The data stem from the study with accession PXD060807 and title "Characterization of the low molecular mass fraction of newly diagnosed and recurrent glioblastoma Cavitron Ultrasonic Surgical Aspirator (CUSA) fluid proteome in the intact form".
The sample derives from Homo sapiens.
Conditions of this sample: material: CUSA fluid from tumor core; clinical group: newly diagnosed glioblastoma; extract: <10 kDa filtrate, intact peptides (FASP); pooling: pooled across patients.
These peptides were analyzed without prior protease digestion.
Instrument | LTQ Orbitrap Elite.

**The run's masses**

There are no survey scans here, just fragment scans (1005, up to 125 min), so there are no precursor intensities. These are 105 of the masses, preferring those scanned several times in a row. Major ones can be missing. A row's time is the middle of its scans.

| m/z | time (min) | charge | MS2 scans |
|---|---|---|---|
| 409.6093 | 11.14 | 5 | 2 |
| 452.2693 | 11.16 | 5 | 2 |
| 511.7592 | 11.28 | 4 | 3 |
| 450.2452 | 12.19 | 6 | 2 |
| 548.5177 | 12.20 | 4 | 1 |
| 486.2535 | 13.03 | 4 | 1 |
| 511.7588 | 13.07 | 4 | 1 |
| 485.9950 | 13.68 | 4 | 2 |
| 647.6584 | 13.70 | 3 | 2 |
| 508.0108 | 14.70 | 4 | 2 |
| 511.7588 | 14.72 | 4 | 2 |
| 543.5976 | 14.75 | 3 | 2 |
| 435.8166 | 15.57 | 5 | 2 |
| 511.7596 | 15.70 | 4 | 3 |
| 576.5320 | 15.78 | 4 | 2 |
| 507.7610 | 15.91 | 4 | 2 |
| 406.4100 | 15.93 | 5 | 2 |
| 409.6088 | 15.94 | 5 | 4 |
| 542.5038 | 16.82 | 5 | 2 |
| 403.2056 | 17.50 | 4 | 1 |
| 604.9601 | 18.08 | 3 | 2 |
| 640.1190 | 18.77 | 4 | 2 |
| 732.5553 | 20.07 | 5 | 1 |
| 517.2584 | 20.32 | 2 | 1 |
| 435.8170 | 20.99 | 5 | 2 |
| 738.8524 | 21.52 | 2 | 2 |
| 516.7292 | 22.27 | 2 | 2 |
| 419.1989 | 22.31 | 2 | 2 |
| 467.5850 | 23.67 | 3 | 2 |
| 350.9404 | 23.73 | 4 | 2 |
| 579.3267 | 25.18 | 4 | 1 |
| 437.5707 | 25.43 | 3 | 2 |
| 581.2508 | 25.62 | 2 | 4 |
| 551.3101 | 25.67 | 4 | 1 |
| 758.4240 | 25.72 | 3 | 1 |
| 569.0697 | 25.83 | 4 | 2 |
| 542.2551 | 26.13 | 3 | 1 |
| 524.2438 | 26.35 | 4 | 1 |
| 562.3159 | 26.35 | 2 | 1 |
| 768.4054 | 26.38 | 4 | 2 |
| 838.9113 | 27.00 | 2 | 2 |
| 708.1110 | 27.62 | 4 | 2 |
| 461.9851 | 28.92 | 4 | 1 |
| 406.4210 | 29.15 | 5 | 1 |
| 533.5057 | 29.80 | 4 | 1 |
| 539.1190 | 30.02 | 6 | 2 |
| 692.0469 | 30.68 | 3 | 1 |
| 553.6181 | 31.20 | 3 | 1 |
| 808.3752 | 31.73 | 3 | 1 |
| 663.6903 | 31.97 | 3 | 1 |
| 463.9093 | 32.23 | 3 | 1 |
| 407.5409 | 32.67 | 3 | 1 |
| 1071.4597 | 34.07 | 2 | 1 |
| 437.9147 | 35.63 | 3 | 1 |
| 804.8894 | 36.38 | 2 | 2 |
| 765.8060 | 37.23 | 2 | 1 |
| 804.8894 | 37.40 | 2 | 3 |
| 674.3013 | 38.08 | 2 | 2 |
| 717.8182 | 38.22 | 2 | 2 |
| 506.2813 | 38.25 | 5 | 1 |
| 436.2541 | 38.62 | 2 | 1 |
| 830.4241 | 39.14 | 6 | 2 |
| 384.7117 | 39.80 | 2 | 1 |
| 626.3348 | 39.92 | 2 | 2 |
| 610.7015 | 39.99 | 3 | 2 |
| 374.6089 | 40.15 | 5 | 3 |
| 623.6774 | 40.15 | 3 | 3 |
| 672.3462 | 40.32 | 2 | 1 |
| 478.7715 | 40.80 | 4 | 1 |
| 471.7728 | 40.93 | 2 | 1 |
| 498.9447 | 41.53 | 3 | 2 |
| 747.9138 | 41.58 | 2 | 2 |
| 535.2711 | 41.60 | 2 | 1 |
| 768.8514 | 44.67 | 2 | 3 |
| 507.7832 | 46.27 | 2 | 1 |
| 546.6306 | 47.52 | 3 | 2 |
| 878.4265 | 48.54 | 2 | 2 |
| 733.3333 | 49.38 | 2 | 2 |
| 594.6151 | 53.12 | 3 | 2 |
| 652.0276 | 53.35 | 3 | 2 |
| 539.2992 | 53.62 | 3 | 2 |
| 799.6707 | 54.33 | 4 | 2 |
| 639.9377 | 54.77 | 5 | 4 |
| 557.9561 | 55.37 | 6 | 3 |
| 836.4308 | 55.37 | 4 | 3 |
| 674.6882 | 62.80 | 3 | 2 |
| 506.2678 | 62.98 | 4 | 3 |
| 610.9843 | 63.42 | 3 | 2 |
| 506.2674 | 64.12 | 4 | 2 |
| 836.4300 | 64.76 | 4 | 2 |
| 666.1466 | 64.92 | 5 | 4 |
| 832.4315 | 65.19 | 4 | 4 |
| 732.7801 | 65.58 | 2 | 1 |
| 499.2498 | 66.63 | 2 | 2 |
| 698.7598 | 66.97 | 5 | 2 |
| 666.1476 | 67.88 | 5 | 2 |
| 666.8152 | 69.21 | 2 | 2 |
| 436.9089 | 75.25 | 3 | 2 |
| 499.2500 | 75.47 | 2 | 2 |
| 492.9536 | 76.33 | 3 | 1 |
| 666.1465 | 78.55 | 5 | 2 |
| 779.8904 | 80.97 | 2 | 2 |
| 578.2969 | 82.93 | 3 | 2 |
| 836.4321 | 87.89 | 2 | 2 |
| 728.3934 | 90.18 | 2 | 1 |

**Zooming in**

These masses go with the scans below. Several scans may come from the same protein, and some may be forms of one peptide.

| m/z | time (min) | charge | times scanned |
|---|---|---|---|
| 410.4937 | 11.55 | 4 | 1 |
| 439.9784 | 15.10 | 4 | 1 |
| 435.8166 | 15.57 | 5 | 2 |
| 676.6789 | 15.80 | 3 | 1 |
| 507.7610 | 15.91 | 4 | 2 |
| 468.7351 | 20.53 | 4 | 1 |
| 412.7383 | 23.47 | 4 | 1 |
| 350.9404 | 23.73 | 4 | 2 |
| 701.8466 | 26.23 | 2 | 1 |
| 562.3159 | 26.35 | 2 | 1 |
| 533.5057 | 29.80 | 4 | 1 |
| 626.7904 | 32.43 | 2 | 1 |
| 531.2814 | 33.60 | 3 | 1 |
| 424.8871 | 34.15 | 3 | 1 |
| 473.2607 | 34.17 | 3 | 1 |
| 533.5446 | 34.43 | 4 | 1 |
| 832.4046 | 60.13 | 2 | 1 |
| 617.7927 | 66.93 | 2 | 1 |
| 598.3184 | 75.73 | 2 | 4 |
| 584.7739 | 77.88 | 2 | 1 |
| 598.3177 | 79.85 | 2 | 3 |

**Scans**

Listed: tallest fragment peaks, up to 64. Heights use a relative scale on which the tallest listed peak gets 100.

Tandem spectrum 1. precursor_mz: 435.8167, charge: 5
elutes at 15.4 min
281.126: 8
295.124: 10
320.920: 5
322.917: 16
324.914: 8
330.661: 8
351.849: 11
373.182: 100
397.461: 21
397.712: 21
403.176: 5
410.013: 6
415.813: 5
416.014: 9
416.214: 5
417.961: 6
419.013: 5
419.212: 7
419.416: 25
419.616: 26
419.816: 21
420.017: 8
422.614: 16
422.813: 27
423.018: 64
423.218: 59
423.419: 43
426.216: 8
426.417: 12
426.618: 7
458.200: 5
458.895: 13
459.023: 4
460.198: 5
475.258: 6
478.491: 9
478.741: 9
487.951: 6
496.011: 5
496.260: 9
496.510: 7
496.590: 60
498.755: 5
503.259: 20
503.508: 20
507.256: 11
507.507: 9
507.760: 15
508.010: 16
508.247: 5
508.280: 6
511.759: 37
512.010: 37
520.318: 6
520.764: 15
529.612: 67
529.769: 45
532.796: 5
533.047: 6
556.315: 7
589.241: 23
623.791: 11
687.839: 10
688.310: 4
Peak labels:
m/z 508.247: y4
m/z 373.182: y9^3
m/z 623.791: y10^2 +E
m/z 687.839: y11^2 +K
m/z 458.895: y11^3
m/z 496.590: y12^3 +I
m/z 529.612: y13^3 +V
m/z 403.176: b3 +MRD
m/z 460.198: b4 +G
m/z 589.241: b5 +E
m/z 295.124: b5^2
m/z 688.310: b6 +V
m/z 529.769: b9^2 +IKE
m/z 520.764: b9-18^2
m/z 423.018: prec-64^5
m/z 458.200: int. RDGE
m/z 423.218: prec-64^5 isotope
m/z 423.419: prec-64^5 2nd isotope
Suggested sequence: MRDGEVIKESKQEHKDVM(+15.99)
Match probability: 0.90

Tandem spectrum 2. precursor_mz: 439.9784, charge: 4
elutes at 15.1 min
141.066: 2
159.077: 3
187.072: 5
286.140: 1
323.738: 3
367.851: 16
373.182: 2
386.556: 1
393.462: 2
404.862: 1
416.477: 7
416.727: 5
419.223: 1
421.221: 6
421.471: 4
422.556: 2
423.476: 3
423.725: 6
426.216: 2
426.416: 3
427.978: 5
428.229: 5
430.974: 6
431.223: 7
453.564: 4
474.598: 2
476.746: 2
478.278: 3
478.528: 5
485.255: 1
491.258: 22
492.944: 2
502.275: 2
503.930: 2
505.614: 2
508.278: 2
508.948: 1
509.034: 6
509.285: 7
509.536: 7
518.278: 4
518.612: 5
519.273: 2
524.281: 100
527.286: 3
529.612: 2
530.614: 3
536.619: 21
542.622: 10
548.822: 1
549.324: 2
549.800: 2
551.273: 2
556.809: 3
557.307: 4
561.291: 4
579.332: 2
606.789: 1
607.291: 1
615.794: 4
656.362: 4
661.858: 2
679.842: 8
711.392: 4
Peak labels:
m/z 551.273: y9^2
m/z 367.851: y9^3
m/z 615.794: y10^2 +E
m/z 679.842: y11^2 +K
m/z 453.564: y11^3
m/z 491.258: y12^3 +I
m/z 524.281: y13^3 +V
m/z 393.462: y13^4
m/z 187.072: b2 +GE
m/z 286.140: b3 +V
m/z 656.362: b6 +IKE
m/z 422.556: b11^3
m/z 536.619: b14^3 +KDV
m/z 606.789: y10-18^2
m/z 159.077: a2
m/z 607.291: y10-18^2 isotope
Suggested sequence: GEVIKESKQEHKDVM
Match probability: 0.99

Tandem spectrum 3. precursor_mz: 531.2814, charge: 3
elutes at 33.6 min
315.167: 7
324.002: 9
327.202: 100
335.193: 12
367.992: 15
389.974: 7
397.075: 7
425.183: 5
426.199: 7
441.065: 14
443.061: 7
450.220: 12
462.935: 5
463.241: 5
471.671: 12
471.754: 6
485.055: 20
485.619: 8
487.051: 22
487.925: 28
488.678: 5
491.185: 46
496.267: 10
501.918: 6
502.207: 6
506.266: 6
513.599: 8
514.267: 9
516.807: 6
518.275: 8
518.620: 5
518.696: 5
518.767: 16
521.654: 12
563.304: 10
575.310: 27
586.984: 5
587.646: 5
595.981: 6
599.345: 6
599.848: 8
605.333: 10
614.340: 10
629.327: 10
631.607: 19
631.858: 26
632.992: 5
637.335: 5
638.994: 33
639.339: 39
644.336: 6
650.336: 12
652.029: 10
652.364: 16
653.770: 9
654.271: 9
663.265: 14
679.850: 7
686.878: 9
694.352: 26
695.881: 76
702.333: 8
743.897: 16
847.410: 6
Peak labels:
m/z 335.193: y3 +TKS
m/z 450.220: y4 +D
m/z 563.304: y5 +L
m/z 650.336: y6 +S
m/z 518.767: y9^2 +RET
m/z 575.310: y10^2 +I
m/z 639.339: y11^2 +Q
m/z 695.881: y12^2 +L
m/z 315.167: b3 +SNL
m/z 471.754: b8^2
m/z 629.327: b11^2 +SLD
m/z 679.850: b12^2 +T
m/z 743.897: b13^2 +K
m/z 686.878: y12-18^2
m/z 426.199: b4-17
m/z 463.241: b8-17^2
m/z 506.266: b9-18^2
Suggested sequence: SNLQIRETSLDTKS
Match probability: 0.99

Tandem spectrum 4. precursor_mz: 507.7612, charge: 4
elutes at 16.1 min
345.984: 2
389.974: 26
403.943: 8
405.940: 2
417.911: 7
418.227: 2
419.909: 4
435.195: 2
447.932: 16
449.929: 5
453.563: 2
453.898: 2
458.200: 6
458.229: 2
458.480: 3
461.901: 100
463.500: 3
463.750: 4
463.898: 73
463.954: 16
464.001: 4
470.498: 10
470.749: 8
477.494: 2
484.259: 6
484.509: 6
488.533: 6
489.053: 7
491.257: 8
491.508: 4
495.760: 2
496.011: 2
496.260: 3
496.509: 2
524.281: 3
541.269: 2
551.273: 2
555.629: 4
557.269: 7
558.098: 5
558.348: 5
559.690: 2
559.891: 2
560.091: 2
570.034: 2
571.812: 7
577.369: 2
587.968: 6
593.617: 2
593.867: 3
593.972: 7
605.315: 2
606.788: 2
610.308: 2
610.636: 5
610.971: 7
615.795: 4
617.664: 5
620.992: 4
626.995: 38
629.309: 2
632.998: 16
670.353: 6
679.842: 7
Relative to scan 2, this peptide measures about 271.13 Da heavier. The peaks in common include scan 2's y9^2, y10^2, y11^2, y11^3, y12^3 and y13^3. Shifted by that mass, divided by the ion's charge: scan 2's b2 to 458.200 (b4 here), b3 to 557.269 (b5 here), b14^3 to 626.995 (b16^3 here).
Peak labels:
m/z 629.309: y5
m/z 551.273: y9^2
m/z 615.795: y10^2 +E
m/z 679.842: y11^2 +K
m/z 453.563: y11^3
m/z 491.257: y12^3 +I
m/z 524.281: y13^3 +V
m/z 458.200: b4
m/z 557.269: b5 +V
m/z 670.353: b6 +I
m/z 571.812: b10^2
m/z 555.629: b14^3
m/z 593.972: b15^3 +D
m/z 626.995: b16^3 +V
m/z 435.195: y7-17^2
m/z 606.788: y10-18^2
m/z 453.898: y11^3 isotope
Suggested sequence: RDGEVIKESKQEHKDVM
Match probability: 0.99

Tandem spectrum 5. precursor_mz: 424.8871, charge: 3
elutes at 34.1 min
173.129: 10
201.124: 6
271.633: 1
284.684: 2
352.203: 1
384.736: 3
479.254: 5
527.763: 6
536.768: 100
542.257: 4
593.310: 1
Peak labels:
m/z 542.257: y5
m/z 271.633: y5^2
m/z 479.254: y9^2
m/z 536.768: y10^2 +D
m/z 593.310: y11^2 +L
m/z 201.124: b2 +SL
m/z 527.763: y10-18^2
m/z 173.129: a2
Suggested sequence: SLDTKSVSEGHL
Match probability: 0.90

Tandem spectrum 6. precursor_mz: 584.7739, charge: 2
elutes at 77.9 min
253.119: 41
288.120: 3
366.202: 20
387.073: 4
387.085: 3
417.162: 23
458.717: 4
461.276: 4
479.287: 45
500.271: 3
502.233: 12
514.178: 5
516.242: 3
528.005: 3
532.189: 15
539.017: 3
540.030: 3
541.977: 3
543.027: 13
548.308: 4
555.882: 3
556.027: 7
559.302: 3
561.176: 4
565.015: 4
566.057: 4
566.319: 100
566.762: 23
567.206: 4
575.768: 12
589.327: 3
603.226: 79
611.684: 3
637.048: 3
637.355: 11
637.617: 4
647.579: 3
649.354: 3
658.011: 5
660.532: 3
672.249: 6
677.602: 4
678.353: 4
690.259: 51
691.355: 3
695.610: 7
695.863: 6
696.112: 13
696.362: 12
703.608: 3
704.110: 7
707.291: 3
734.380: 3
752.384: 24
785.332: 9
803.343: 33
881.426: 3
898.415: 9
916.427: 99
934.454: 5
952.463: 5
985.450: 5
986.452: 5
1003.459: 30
Peak labels:
m/z 253.119: y2 +SF
m/z 366.202: y3 +L
m/z 479.287: y4 +L
m/z 566.319: y5 +S
m/z 637.355: y6 +A
m/z 752.384: y7 +D
m/z 881.426: y8 +E
m/z 952.463: y9 +A
m/z 288.120: b3 +SEA
m/z 417.162: b4 +E
m/z 532.189: b5 +D
m/z 603.226: b6 +A
m/z 690.259: b7 +S
m/z 803.343: b8 +L
m/z 916.427: b9 +L
m/z 1003.459: b10 +S
m/z 461.276: y4-18
m/z 548.308: y5-18
m/z 734.380: y7-18
m/z 934.454: y9-18
m/z 514.178: b5-18
m/z 672.249: b7-18
m/z 785.332: b8-18
m/z 898.415: b9-18
m/z 985.450: b10-18
m/z 575.768: prec-18^2
m/z 986.452: b10-18 isotope
Suggested sequence: SEAEDASLLSF
Match probability: 0.99

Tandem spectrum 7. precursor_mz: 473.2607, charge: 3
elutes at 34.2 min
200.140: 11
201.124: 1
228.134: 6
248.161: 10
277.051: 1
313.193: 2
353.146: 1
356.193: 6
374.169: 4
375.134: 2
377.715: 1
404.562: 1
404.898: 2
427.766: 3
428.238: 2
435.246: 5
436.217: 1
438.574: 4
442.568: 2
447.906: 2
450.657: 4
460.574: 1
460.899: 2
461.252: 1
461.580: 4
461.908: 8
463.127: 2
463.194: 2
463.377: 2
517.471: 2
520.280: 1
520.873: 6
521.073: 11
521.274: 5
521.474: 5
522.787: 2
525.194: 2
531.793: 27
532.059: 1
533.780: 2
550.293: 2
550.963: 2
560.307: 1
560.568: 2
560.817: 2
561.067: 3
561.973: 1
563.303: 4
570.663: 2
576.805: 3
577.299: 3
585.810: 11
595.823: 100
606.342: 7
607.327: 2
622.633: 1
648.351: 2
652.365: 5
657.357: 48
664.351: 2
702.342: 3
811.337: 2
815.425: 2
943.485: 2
Peak labels:
m/z 248.161: y2 +TK
m/z 563.303: y5 +SLD
m/z 664.351: y6 +T
m/z 531.793: y9^2 +IRE
m/z 595.823: y10^2 +Q
m/z 652.365: y11^2 +L
m/z 435.246: y11^3
m/z 228.134: b2 +NL
m/z 356.193: b3 +Q
m/z 313.193: b5^2 +IR
m/z 377.715: b6^2 +E
m/z 428.238: b7^2 +T
m/z 585.810: b10^2 +SLD
m/z 522.787: y9-18^2
m/z 576.805: b10-18^2
m/z 577.299: b10-17^2
m/z 200.140: a2
m/z 201.124: int. SL
Suggested sequence: NLQIRETSLDTK
Match probability: 0.99

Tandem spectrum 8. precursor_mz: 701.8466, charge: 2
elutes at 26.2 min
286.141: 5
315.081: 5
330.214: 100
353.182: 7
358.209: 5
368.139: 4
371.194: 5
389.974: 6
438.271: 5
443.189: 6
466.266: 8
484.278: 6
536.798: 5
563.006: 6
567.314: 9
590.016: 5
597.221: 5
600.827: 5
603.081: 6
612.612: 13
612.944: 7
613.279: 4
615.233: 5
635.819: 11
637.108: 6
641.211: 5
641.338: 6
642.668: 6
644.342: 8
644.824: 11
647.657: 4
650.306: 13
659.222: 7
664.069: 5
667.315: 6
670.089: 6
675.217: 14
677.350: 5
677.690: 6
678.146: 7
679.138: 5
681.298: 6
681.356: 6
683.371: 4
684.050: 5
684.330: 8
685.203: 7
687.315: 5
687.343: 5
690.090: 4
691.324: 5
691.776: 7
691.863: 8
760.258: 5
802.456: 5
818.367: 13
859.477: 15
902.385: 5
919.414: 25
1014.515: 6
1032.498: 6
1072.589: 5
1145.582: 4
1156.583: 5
Peak labels:
m/z 818.367: y8
m/z 919.414: y9 +T
m/z 1032.498: y10 +I
m/z 1145.582: y11 +L
m/z 371.194: b3 +EQL
m/z 484.278: b4 +I
m/z 1014.515: b9
m/z 1156.583: b11 +AA
m/z 635.819: b12^2 +N
m/z 615.233: y6-18
m/z 902.385: y9-17
m/z 353.182: b3-18
m/z 466.266: b4-18
m/z 567.314: b5-18
Suggested sequence: EQLITGKEDAANN
Match probability: 0.99

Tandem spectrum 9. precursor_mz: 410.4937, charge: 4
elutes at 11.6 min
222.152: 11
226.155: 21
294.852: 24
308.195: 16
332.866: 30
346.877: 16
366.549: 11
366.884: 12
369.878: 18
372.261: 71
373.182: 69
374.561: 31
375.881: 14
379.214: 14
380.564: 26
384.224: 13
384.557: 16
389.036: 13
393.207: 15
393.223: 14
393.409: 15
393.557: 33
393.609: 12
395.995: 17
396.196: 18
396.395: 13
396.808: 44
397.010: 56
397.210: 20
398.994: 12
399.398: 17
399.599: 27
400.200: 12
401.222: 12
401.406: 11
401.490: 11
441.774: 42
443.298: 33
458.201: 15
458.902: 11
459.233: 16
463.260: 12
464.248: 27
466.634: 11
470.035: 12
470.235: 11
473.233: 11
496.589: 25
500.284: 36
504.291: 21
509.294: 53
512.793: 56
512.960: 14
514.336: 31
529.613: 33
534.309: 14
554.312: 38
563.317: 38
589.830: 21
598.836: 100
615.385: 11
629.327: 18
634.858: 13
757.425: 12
Peak labels:
m/z 372.261: y3 +PKK
m/z 443.298: y4 +A
m/z 222.152: y4^2
m/z 514.336: y5 +A
m/z 615.385: y6 +T
m/z 308.195: y6^2
m/z 441.774: y9^2 +PAV
m/z 294.852: y9^3
m/z 380.564: y11^3 +EK
m/z 634.858: y12^2 +E
m/z 509.294: y14^3 +TR
m/z 500.284: b4
m/z 629.327: b5 +E
m/z 757.425: b6 +K
m/z 379.214: b6^2
m/z 463.260: b8^2 +PA
m/z 512.793: b9^2 +V
m/z 563.317: b10^2 +T
m/z 375.881: b10^3
m/z 598.836: b11^2 +A
m/z 554.312: b10-18^2
m/z 589.830: b11-18^2
m/z 226.155: int. KP
Suggested sequence: ITREEKPAVTAAPKK
Match probability: 0.99

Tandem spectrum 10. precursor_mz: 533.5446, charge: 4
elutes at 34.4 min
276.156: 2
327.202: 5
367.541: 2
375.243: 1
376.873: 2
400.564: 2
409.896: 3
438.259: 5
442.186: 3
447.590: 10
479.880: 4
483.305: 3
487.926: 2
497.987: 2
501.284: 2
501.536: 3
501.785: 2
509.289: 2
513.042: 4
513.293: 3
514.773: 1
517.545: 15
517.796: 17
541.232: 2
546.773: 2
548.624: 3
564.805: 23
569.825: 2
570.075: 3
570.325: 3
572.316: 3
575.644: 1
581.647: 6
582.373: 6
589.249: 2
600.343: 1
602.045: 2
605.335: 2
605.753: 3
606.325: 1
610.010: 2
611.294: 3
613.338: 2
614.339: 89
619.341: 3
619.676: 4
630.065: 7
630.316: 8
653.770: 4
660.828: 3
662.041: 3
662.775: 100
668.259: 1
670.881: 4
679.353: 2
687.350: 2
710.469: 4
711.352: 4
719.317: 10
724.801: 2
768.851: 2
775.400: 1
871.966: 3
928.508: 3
Peak labels:
m/z 276.156: y2 +KE
m/z 546.773: y9^2
m/z 611.294: y10^2 +E
m/z 660.828: y11^2 +V
m/z 711.352: y12^2 +T
m/z 775.400: y13^2 +K
m/z 483.305: b4
m/z 582.373: b5 +V
m/z 710.469: b6 +K
m/z 548.624: b14^3
m/z 871.966: b15^2 +V
m/z 581.647: b15^3
m/z 928.508: b16^2 +I
m/z 619.341: b16^3
m/z 662.041: b17^3 +K
m/z 514.773: y9-64^2
m/z 679.353: y12-64^2
m/z 517.545: prec-64^4
m/z 517.796: prec-64^4 isotope
m/z 619.676: b16^3 isotope
Suggested sequence: RNIVVKTVEM(+15.99)RDGEVIKE
Match probability: 0.90

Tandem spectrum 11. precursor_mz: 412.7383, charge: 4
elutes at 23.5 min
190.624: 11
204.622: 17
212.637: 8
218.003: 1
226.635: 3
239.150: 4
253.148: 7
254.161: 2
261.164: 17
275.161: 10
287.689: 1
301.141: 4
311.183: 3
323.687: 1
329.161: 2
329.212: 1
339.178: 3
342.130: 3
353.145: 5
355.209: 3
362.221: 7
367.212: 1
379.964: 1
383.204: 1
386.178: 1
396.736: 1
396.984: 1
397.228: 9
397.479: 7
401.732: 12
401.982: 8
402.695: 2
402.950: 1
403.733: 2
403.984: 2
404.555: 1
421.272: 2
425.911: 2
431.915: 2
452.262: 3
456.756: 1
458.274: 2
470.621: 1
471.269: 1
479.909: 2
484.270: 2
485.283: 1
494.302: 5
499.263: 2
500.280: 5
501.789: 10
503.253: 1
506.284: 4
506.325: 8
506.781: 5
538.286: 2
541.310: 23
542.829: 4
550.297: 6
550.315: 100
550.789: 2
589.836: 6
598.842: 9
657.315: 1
Peak labels:
m/z 458.274: y9^2
m/z 501.789: y10^2 +S
m/z 550.315: y11^2 +P
m/z 367.212: y11^3
m/z 598.842: y12^2 +P
m/z 431.915: y13^3 +P
m/z 254.161: b2 +PR
m/z 355.209: b3 +T
m/z 452.262: b4 +P
m/z 226.635: b4^2
m/z 275.161: b5^2 +P
m/z 323.687: b6^2 +P
m/z 506.284: b15^3
m/z 541.310: y11-18^2
m/z 589.836: y12-18^2
Suggested sequence: PRTPPPSQGKGRGLSL
Match probability: 0.90

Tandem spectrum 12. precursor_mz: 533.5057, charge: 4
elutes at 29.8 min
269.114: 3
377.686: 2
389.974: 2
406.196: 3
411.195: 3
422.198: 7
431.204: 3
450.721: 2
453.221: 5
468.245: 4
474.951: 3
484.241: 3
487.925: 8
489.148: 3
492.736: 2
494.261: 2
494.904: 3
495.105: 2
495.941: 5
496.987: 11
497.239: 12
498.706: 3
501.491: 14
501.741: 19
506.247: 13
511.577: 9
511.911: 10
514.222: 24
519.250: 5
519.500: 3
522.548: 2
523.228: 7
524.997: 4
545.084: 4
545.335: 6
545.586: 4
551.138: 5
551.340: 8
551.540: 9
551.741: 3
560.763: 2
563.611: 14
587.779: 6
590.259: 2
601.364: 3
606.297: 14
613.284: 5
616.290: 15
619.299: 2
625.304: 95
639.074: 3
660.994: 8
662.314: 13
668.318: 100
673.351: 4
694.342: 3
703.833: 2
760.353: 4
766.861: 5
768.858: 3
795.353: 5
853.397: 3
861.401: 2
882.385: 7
Peak labels:
m/z 468.245: y4
m/z 506.247: y10^2
m/z 587.779: y11^2 +Y
m/z 616.290: y12^2 +G
m/z 411.195: y12^3
m/z 766.861: y15^2 +PGF
m/z 511.577: y15^3
m/z 563.611: y16^3 +R
m/z 606.297: y17^3 +Q
m/z 625.304: y18^3 +G
m/z 668.318: y19^3 +E
m/z 501.491: y19^4
m/z 519.250: y20^4 +A
m/z 450.721: b9^2
m/z 560.763: b11^2 +GY
m/z 497.239: y10-18^2
m/z 501.741: y19^4 isotope
m/z 511.911: y15^3 isotope
m/z 519.500: y20^4 isotope
Suggested sequence: GAEGQRPGFGYGGRASDYKSA
Match probability: 0.90

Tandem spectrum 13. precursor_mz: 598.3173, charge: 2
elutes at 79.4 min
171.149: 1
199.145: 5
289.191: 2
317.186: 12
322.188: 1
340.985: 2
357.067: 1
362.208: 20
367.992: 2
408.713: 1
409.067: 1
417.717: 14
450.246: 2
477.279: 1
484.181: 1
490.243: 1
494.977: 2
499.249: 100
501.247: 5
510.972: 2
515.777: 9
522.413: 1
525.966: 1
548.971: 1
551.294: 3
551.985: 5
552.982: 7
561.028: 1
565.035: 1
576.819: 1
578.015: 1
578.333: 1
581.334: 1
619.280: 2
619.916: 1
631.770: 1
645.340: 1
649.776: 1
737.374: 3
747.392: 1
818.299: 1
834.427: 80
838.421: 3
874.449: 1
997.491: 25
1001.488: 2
Peak labels:
m/z 322.188: y2 +RF
m/z 450.246: y3 +Q
m/z 551.294: y4 +T
m/z 737.374: y5 +W
m/z 834.427: y6 +P
m/z 417.717: y6^2
m/z 997.491: y7 +Y
m/z 499.249: y7^2
m/z 199.145: b2 +VV
m/z 362.208: b3 +Y
m/z 645.340: b5 +PW
m/z 874.449: b7 +TQ
m/z 515.777: b8^2 +R
m/z 408.713: y6-18^2
m/z 490.243: y7-18^2
m/z 171.149: a2
Suggested sequence: VVYPWTQRF
Match probability: 0.90

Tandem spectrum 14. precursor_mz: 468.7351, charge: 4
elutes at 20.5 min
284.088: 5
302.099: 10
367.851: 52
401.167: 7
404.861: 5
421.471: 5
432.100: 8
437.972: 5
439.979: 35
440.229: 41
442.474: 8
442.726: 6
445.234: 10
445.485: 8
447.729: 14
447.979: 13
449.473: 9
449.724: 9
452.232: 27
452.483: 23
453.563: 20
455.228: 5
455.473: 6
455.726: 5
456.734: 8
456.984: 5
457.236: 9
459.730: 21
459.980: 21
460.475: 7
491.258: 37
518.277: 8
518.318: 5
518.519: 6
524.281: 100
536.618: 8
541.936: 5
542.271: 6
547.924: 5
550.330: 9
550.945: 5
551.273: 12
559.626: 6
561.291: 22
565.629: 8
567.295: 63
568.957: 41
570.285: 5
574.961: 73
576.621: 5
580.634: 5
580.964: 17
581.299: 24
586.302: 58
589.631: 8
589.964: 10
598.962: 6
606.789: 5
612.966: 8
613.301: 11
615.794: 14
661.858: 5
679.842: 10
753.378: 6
Against scan 2, the neutral mass is about 115.03 Da heavier. Shared peaks include that scan's y9^2, y9^3, y10^2, y11^2, y11^3, y12^3 and y13^3. Moved by the same mass, divided by the ion's charge: scan 2's b2 to 302.099 (b3 here), b3 to 401.167 (b4 here), b14^3 to 574.961 (b15^3 here).
Peak labels:
m/z 551.273: y9^2
m/z 367.851: y9^3
m/z 615.794: y10^2 +E
m/z 679.842: y11^2 +K
m/z 453.563: y11^3
m/z 491.258: y12^3 +I
m/z 524.281: y13^3 +V
m/z 567.295: y14^3 +E
m/z 586.302: y15^3 +G
m/z 439.979: y15^4
m/z 302.099: b3 +DGE
m/z 401.167: b4 +V
m/z 541.936: b14^3
m/z 574.961: b15^3 +V
m/z 542.271: y9-18^2
m/z 606.789: y10-18^2
m/z 284.088: b3-18
m/z 753.378: b7-18
m/z 440.229: y15^4 isotope
Suggested sequence: DGEVIKESKQEHKDVM
Match probability: 0.99

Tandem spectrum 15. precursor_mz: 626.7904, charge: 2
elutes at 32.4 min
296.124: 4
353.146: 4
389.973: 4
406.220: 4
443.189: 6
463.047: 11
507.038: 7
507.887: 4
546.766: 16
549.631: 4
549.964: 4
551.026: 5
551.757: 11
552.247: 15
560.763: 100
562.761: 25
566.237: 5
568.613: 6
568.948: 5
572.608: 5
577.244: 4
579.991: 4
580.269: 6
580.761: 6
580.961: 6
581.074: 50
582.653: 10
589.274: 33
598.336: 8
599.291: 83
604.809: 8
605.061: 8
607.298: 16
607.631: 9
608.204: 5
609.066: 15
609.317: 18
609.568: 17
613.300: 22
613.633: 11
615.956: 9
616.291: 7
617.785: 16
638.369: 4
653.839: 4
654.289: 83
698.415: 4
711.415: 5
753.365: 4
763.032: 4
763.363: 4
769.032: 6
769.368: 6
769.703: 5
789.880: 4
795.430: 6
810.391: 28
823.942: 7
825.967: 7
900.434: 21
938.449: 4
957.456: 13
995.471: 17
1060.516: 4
Peak labels:
m/z 296.124: y3 +YGG
m/z 353.146: y4 +G
m/z 654.289: y7 +PGF
m/z 810.391: y8 +R
m/z 938.449: y9 +Q
m/z 995.471: y10 +G
m/z 562.761: y11^2 +E
m/z 443.189: b5
m/z 599.291: b6 +R
m/z 753.365: b8 +PG
m/z 900.434: b9 +F
m/z 957.456: b10 +G
m/z 560.763: b11^2 +Y
m/z 589.274: b12^2 +G
m/z 551.757: b11-18^2
m/z 552.247: b11-17^2
m/z 580.269: b12-18^2
m/z 580.761: b12-17^2
m/z 617.785: prec-18^2
Suggested sequence: GAEGQRPGFGYGG
Match probability: 0.99

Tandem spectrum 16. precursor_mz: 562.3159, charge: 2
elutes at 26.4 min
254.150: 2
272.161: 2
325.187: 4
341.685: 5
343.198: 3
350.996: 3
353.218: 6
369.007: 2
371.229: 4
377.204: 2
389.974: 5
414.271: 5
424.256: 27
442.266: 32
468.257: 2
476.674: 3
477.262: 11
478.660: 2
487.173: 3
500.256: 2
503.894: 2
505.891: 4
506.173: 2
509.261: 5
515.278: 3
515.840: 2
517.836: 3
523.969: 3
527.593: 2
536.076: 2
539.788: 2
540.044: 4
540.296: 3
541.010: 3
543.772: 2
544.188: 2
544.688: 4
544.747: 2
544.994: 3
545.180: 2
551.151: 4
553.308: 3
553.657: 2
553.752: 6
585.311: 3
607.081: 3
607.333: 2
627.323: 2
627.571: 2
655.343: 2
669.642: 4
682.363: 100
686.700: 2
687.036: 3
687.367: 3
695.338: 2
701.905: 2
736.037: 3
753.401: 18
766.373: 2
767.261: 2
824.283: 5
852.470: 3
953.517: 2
Peak labels:
m/z 585.311: y6
m/z 682.363: y7 +P
m/z 341.685: y7^2
m/z 753.401: y8 +A
m/z 377.204: y8^2
m/z 852.470: y9 +V
m/z 953.517: y10 +T
m/z 477.262: y10^2
m/z 272.161: b3 +AVT
m/z 371.229: b4 +V
m/z 442.266: b5 +A
m/z 468.257: y10-18^2
m/z 254.150: b3-18
m/z 353.218: b4-18
m/z 424.256: b5-18
m/z 414.271: a5
m/z 553.308: prec-18^2
m/z 607.333: int. PPGARQ
Suggested sequence: AVTVAPPGARQG
Match probability: 0.90

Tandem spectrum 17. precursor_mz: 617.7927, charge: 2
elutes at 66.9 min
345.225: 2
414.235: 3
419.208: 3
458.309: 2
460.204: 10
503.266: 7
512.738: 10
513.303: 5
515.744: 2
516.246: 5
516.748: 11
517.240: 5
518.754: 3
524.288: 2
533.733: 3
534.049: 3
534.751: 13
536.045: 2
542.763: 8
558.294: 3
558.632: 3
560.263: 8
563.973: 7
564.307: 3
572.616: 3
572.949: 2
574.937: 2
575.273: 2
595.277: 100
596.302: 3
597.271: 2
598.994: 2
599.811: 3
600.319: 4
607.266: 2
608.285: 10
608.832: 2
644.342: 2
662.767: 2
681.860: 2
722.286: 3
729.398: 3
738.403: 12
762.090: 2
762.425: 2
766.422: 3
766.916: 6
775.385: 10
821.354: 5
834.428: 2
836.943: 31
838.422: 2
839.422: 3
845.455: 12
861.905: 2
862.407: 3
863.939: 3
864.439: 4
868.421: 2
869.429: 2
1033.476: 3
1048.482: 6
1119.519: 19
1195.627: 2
Peak labels:
m/z 414.235: y5
m/z 513.303: y6 +V
m/z 644.342: y7 +M
m/z 775.385: y8 +M
m/z 460.204: b5
m/z 722.286: b7 +MM
m/z 821.354: b8 +V
m/z 1048.482: b11 +GGL
m/z 1119.519: b12 +A
Suggested sequence: VSSGEMMVGGLAP
Match probability: 0.99

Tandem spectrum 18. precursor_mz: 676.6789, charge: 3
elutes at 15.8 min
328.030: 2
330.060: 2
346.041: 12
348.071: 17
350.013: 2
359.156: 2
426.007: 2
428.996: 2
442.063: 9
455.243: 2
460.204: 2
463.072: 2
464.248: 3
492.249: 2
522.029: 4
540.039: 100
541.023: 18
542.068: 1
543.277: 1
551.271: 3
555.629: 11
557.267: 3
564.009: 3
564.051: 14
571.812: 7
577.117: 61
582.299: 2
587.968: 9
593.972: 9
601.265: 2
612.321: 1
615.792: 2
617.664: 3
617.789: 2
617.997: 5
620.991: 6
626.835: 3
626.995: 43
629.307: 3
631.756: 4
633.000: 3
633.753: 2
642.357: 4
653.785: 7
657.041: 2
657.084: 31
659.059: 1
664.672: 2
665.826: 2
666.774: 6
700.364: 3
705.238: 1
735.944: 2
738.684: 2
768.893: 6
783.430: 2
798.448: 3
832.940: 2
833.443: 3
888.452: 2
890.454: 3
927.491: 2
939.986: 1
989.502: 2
The same neutral mass as scan 4, in a different charge state and at about the same time. The peaks in common include scan 4's b5, b10^2, y5, y9^2 and y10^2.
Peak labels:
m/z 492.249: y4
m/z 629.307: y5 +H
m/z 551.271: y9^2
m/z 615.792: y10^2 +E
m/z 557.267: b5
m/z 798.448: b7 +IK
m/z 927.491: b8 +E
m/z 464.248: b8^2
m/z 571.812: b10^2 +SK
m/z 700.364: b12^2 +QE
m/z 768.893: b13^2 +H
m/z 832.940: b14^2 +K
m/z 890.454: b15^2 +D
m/z 939.986: b16^2 +V
m/z 455.243: b8-18^2
m/z 626.835: b11-18^2
m/z 833.443: b14^2 isotope
Suggested sequence: RDGEVIKESKQEHKDVM
Match probability: 0.90

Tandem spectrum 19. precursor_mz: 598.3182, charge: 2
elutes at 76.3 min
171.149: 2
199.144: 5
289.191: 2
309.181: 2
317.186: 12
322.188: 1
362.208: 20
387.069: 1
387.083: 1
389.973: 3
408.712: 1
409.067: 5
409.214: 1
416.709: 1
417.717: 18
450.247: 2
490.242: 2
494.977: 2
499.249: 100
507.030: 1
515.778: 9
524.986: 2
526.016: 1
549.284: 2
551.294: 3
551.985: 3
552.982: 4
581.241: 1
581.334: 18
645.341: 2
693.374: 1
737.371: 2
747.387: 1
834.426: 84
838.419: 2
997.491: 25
Same precursor as scan 13, but 3 min earlier. Recurring here: scan 13's y2, y3, y4, y5, y6, y6^2, y7 and y7^2.
Peak labels:
m/z 322.188: y2 +RF
m/z 450.247: y3 +Q
m/z 551.294: y4 +T
m/z 737.371: y5 +W
m/z 834.426: y6 +P
m/z 417.717: y6^2
m/z 997.491: y7 +Y
m/z 499.249: y7^2
m/z 199.144: b2 +VV
m/z 362.208: b3 +Y
m/z 645.341: b5 +PW
m/z 515.778: b8^2 +TQR
m/z 408.712: y6-18^2
m/z 490.242: y7-18^2
m/z 171.149: a2
Suggested sequence: VVYPWTQRF
Match probability: 0.90

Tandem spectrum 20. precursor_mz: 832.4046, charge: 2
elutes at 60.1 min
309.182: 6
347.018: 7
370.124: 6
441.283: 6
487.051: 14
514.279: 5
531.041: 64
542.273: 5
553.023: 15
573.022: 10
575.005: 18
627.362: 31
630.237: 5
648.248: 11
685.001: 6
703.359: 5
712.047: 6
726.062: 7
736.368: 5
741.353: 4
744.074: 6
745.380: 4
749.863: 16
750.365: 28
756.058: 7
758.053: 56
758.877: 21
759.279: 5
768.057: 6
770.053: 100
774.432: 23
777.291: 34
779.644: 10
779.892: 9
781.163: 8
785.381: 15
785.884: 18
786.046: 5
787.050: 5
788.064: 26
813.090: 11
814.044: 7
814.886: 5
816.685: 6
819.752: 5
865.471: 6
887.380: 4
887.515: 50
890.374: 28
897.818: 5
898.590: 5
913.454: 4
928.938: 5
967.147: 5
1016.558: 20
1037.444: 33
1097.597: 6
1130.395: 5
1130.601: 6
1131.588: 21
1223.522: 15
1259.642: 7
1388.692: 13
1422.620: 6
Peak labels:
m/z 648.248: y5
m/z 777.291: y6 +E
m/z 890.374: y7 +I
m/z 1037.444: y8 +F
m/z 1223.522: y9 +W
m/z 1422.620: y11 +QA
m/z 441.283: b4
m/z 627.362: b5 +W
m/z 774.432: b6 +F
m/z 887.515: b7 +I
m/z 1016.558: b8 +E
m/z 1130.601: b9 +N
m/z 1259.642: b10 +E
m/z 1388.692: b11 +E
m/z 758.877: b12^2 +Q
m/z 630.237: y5-18
m/z 759.279: y6-18
m/z 750.365: b12-17^2
m/z 514.279: int. KQAW
Suggested sequence: LKQAWFIENEEQE
Match probability: 0.99

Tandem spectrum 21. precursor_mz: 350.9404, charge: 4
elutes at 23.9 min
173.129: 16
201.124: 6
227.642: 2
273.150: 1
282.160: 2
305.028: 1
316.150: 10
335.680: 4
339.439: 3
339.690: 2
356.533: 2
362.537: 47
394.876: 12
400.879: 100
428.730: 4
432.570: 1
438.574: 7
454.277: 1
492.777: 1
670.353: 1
Against scan 5, this peptide measures about 128.09 Da heavier. Recurring here: scan 5's b2. Shifted by that mass, divided by the ion's charge: scan 5's y5 to 670.353 (y6 here), y5^2 to 335.680 (y6^2 here).
Peak labels:
m/z 454.277: y4
m/z 227.642: y4^2
m/z 670.353: y6 +SE
m/z 335.680: y6^2
m/z 428.730: y8^2 +SV
m/z 492.777: y9^2 +K
m/z 362.537: y10^3 +T
m/z 400.879: y11^3 +D
m/z 438.574: y12^3 +L
m/z 201.124: b2 +SL
m/z 316.150: b3 +D
m/z 273.150: b5^2 +TK
m/z 173.129: a2
Suggested sequence: SLDTKSVSEGHLK
Match probability: 0.99

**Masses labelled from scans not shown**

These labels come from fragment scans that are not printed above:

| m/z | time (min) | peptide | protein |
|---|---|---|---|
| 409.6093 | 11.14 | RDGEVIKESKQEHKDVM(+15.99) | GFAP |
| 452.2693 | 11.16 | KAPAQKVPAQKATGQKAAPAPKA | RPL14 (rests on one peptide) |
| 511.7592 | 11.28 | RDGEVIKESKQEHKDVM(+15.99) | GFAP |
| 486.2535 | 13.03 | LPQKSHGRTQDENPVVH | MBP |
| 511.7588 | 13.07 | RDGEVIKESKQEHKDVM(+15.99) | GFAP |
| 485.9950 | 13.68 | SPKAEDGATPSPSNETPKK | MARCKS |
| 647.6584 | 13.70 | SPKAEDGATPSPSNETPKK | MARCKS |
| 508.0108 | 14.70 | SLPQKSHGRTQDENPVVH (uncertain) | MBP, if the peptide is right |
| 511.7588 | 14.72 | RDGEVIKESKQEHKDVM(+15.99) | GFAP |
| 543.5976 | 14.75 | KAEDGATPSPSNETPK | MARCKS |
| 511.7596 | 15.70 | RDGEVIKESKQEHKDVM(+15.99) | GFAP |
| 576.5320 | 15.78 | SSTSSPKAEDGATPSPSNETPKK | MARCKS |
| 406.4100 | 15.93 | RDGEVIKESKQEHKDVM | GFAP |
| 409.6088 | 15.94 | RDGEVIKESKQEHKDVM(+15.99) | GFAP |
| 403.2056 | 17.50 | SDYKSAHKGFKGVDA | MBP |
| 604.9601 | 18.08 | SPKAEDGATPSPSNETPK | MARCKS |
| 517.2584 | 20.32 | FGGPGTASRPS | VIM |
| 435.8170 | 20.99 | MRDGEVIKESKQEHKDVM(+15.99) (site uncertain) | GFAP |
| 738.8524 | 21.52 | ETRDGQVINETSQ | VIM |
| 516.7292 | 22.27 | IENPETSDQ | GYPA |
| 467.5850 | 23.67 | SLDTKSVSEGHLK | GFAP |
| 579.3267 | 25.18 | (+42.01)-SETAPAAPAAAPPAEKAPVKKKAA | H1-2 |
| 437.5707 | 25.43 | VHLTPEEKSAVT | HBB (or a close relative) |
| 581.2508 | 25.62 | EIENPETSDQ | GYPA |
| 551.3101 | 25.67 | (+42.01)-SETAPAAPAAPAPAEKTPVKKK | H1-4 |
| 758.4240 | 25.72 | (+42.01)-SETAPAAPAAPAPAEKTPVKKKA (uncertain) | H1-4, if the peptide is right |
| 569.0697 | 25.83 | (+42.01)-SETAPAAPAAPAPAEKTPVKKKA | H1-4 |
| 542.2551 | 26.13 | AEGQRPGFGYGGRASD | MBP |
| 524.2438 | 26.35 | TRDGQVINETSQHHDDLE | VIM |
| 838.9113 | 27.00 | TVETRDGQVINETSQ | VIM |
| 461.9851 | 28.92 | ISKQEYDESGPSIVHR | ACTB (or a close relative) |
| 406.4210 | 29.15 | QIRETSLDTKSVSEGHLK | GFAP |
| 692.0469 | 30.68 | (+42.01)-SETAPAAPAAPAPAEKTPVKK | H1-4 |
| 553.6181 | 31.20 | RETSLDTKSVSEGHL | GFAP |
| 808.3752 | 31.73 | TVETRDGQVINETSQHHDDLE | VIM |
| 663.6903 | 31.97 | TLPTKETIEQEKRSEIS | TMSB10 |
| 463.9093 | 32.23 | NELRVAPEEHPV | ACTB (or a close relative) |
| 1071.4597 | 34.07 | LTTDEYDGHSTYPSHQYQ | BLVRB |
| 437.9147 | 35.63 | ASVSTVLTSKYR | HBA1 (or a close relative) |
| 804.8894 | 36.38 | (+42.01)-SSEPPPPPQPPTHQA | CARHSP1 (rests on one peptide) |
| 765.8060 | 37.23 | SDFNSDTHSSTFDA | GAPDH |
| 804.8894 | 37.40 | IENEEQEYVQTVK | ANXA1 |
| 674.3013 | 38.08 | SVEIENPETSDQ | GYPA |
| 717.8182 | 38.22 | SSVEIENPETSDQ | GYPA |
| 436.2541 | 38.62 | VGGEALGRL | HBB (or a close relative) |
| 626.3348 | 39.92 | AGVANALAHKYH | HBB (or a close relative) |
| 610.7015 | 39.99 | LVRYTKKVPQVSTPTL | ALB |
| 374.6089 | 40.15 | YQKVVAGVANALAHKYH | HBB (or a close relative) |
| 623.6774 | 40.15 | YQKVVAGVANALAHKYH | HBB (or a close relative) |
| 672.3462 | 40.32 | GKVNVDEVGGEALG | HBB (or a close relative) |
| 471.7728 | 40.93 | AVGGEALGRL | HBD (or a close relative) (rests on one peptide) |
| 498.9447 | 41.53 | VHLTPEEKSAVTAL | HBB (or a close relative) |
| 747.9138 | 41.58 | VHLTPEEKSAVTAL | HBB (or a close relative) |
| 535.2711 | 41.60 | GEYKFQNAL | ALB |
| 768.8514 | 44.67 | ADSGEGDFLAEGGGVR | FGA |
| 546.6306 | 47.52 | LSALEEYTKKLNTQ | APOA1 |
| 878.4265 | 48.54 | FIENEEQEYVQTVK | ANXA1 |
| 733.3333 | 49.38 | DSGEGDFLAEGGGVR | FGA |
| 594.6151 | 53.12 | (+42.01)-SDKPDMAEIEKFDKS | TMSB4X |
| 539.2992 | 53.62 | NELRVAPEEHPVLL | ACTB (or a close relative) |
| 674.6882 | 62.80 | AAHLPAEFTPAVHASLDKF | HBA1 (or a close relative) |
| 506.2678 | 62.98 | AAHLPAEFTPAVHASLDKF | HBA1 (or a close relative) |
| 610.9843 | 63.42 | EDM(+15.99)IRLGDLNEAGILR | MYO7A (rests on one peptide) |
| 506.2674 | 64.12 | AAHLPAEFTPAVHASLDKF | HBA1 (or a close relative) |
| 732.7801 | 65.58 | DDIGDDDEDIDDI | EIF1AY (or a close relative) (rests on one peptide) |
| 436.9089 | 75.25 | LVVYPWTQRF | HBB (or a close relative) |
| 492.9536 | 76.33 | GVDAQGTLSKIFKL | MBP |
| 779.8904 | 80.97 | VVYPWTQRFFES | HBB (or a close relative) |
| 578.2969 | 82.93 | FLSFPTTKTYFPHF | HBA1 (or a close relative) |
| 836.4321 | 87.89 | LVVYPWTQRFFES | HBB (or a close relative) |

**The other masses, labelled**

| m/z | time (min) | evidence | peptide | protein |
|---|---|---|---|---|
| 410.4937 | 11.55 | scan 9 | ITREEKPAVTAAPKK | CRYAB |
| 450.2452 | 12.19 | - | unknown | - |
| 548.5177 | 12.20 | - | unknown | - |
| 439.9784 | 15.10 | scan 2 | GEVIKESKQEHKDVM | GFAP |
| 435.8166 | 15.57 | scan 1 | MRDGEVIKESKQEHKDVM(+15.99) | GFAP |
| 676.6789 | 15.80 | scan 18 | RDGEVIKESKQEHKDVM | GFAP |
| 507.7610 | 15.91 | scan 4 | RDGEVIKESKQEHKDVM | GFAP |
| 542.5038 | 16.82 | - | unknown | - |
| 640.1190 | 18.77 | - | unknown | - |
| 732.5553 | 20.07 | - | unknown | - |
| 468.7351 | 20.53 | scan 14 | DGEVIKESKQEHKDVM | GFAP |
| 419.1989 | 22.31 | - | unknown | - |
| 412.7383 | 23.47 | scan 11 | PRTPPPSQGKGRGLSL | MBP |
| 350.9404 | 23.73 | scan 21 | SLDTKSVSEGHLK | GFAP |
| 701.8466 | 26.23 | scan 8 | EQLITGKEDAANN | TUBA1A (or a close relative) |
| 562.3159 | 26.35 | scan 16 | AVTVAPPGARQG | HNRNPU |
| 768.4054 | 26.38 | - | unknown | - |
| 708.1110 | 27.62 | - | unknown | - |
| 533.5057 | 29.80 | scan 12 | GAEGQRPGFGYGGRASDYKSA | MBP |
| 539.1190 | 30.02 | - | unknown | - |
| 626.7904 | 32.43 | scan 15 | GAEGQRPGFGYGG | MBP |
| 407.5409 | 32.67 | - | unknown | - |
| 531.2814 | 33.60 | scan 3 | SNLQIRETSLDTKS | GFAP |
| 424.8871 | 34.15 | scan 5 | SLDTKSVSEGHL | GFAP |
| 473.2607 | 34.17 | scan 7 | NLQIRETSLDTK | GFAP |
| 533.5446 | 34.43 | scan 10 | RNIVVKTVEM(+15.99)RDGEVIKE | GFAP |
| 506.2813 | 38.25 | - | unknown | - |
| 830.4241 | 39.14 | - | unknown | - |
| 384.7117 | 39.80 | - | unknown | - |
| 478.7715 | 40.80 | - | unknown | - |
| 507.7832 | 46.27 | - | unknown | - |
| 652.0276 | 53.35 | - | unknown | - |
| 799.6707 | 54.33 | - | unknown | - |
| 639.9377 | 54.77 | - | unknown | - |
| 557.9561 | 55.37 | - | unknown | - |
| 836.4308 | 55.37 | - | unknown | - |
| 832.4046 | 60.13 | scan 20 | LKQAWFIENEEQE | ANXA1 |
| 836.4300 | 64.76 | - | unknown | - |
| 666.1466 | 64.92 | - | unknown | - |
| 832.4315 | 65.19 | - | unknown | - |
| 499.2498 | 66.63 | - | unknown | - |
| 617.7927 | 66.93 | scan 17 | VSSGEMMVGGLAP | GFAP |
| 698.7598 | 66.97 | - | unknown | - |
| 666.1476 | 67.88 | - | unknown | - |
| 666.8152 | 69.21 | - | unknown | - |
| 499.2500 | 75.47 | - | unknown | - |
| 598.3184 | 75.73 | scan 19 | VVYPWTQRF | HBB (or a close relative) |
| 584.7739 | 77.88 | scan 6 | SEAEDASLLSF | APOC3 |
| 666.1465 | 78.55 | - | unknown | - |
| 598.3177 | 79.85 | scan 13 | VVYPWTQRF | HBB (or a close relative) |
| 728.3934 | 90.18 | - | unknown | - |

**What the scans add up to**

- Scans 1, 2, 3, 4, 5, 7, 10, 14, 17, 18 and 21: 10 peptides of Glial fibrillary acidic protein (GFAP, P14136). These scans cover residues 15-27 and 385-432 of its 432 residues.
- Scans 11, 12 and 15: 3 peptides of Myelin basic protein (MBP, P02686). These scans cover residues 230-245 and 251-271 of its 304 residues.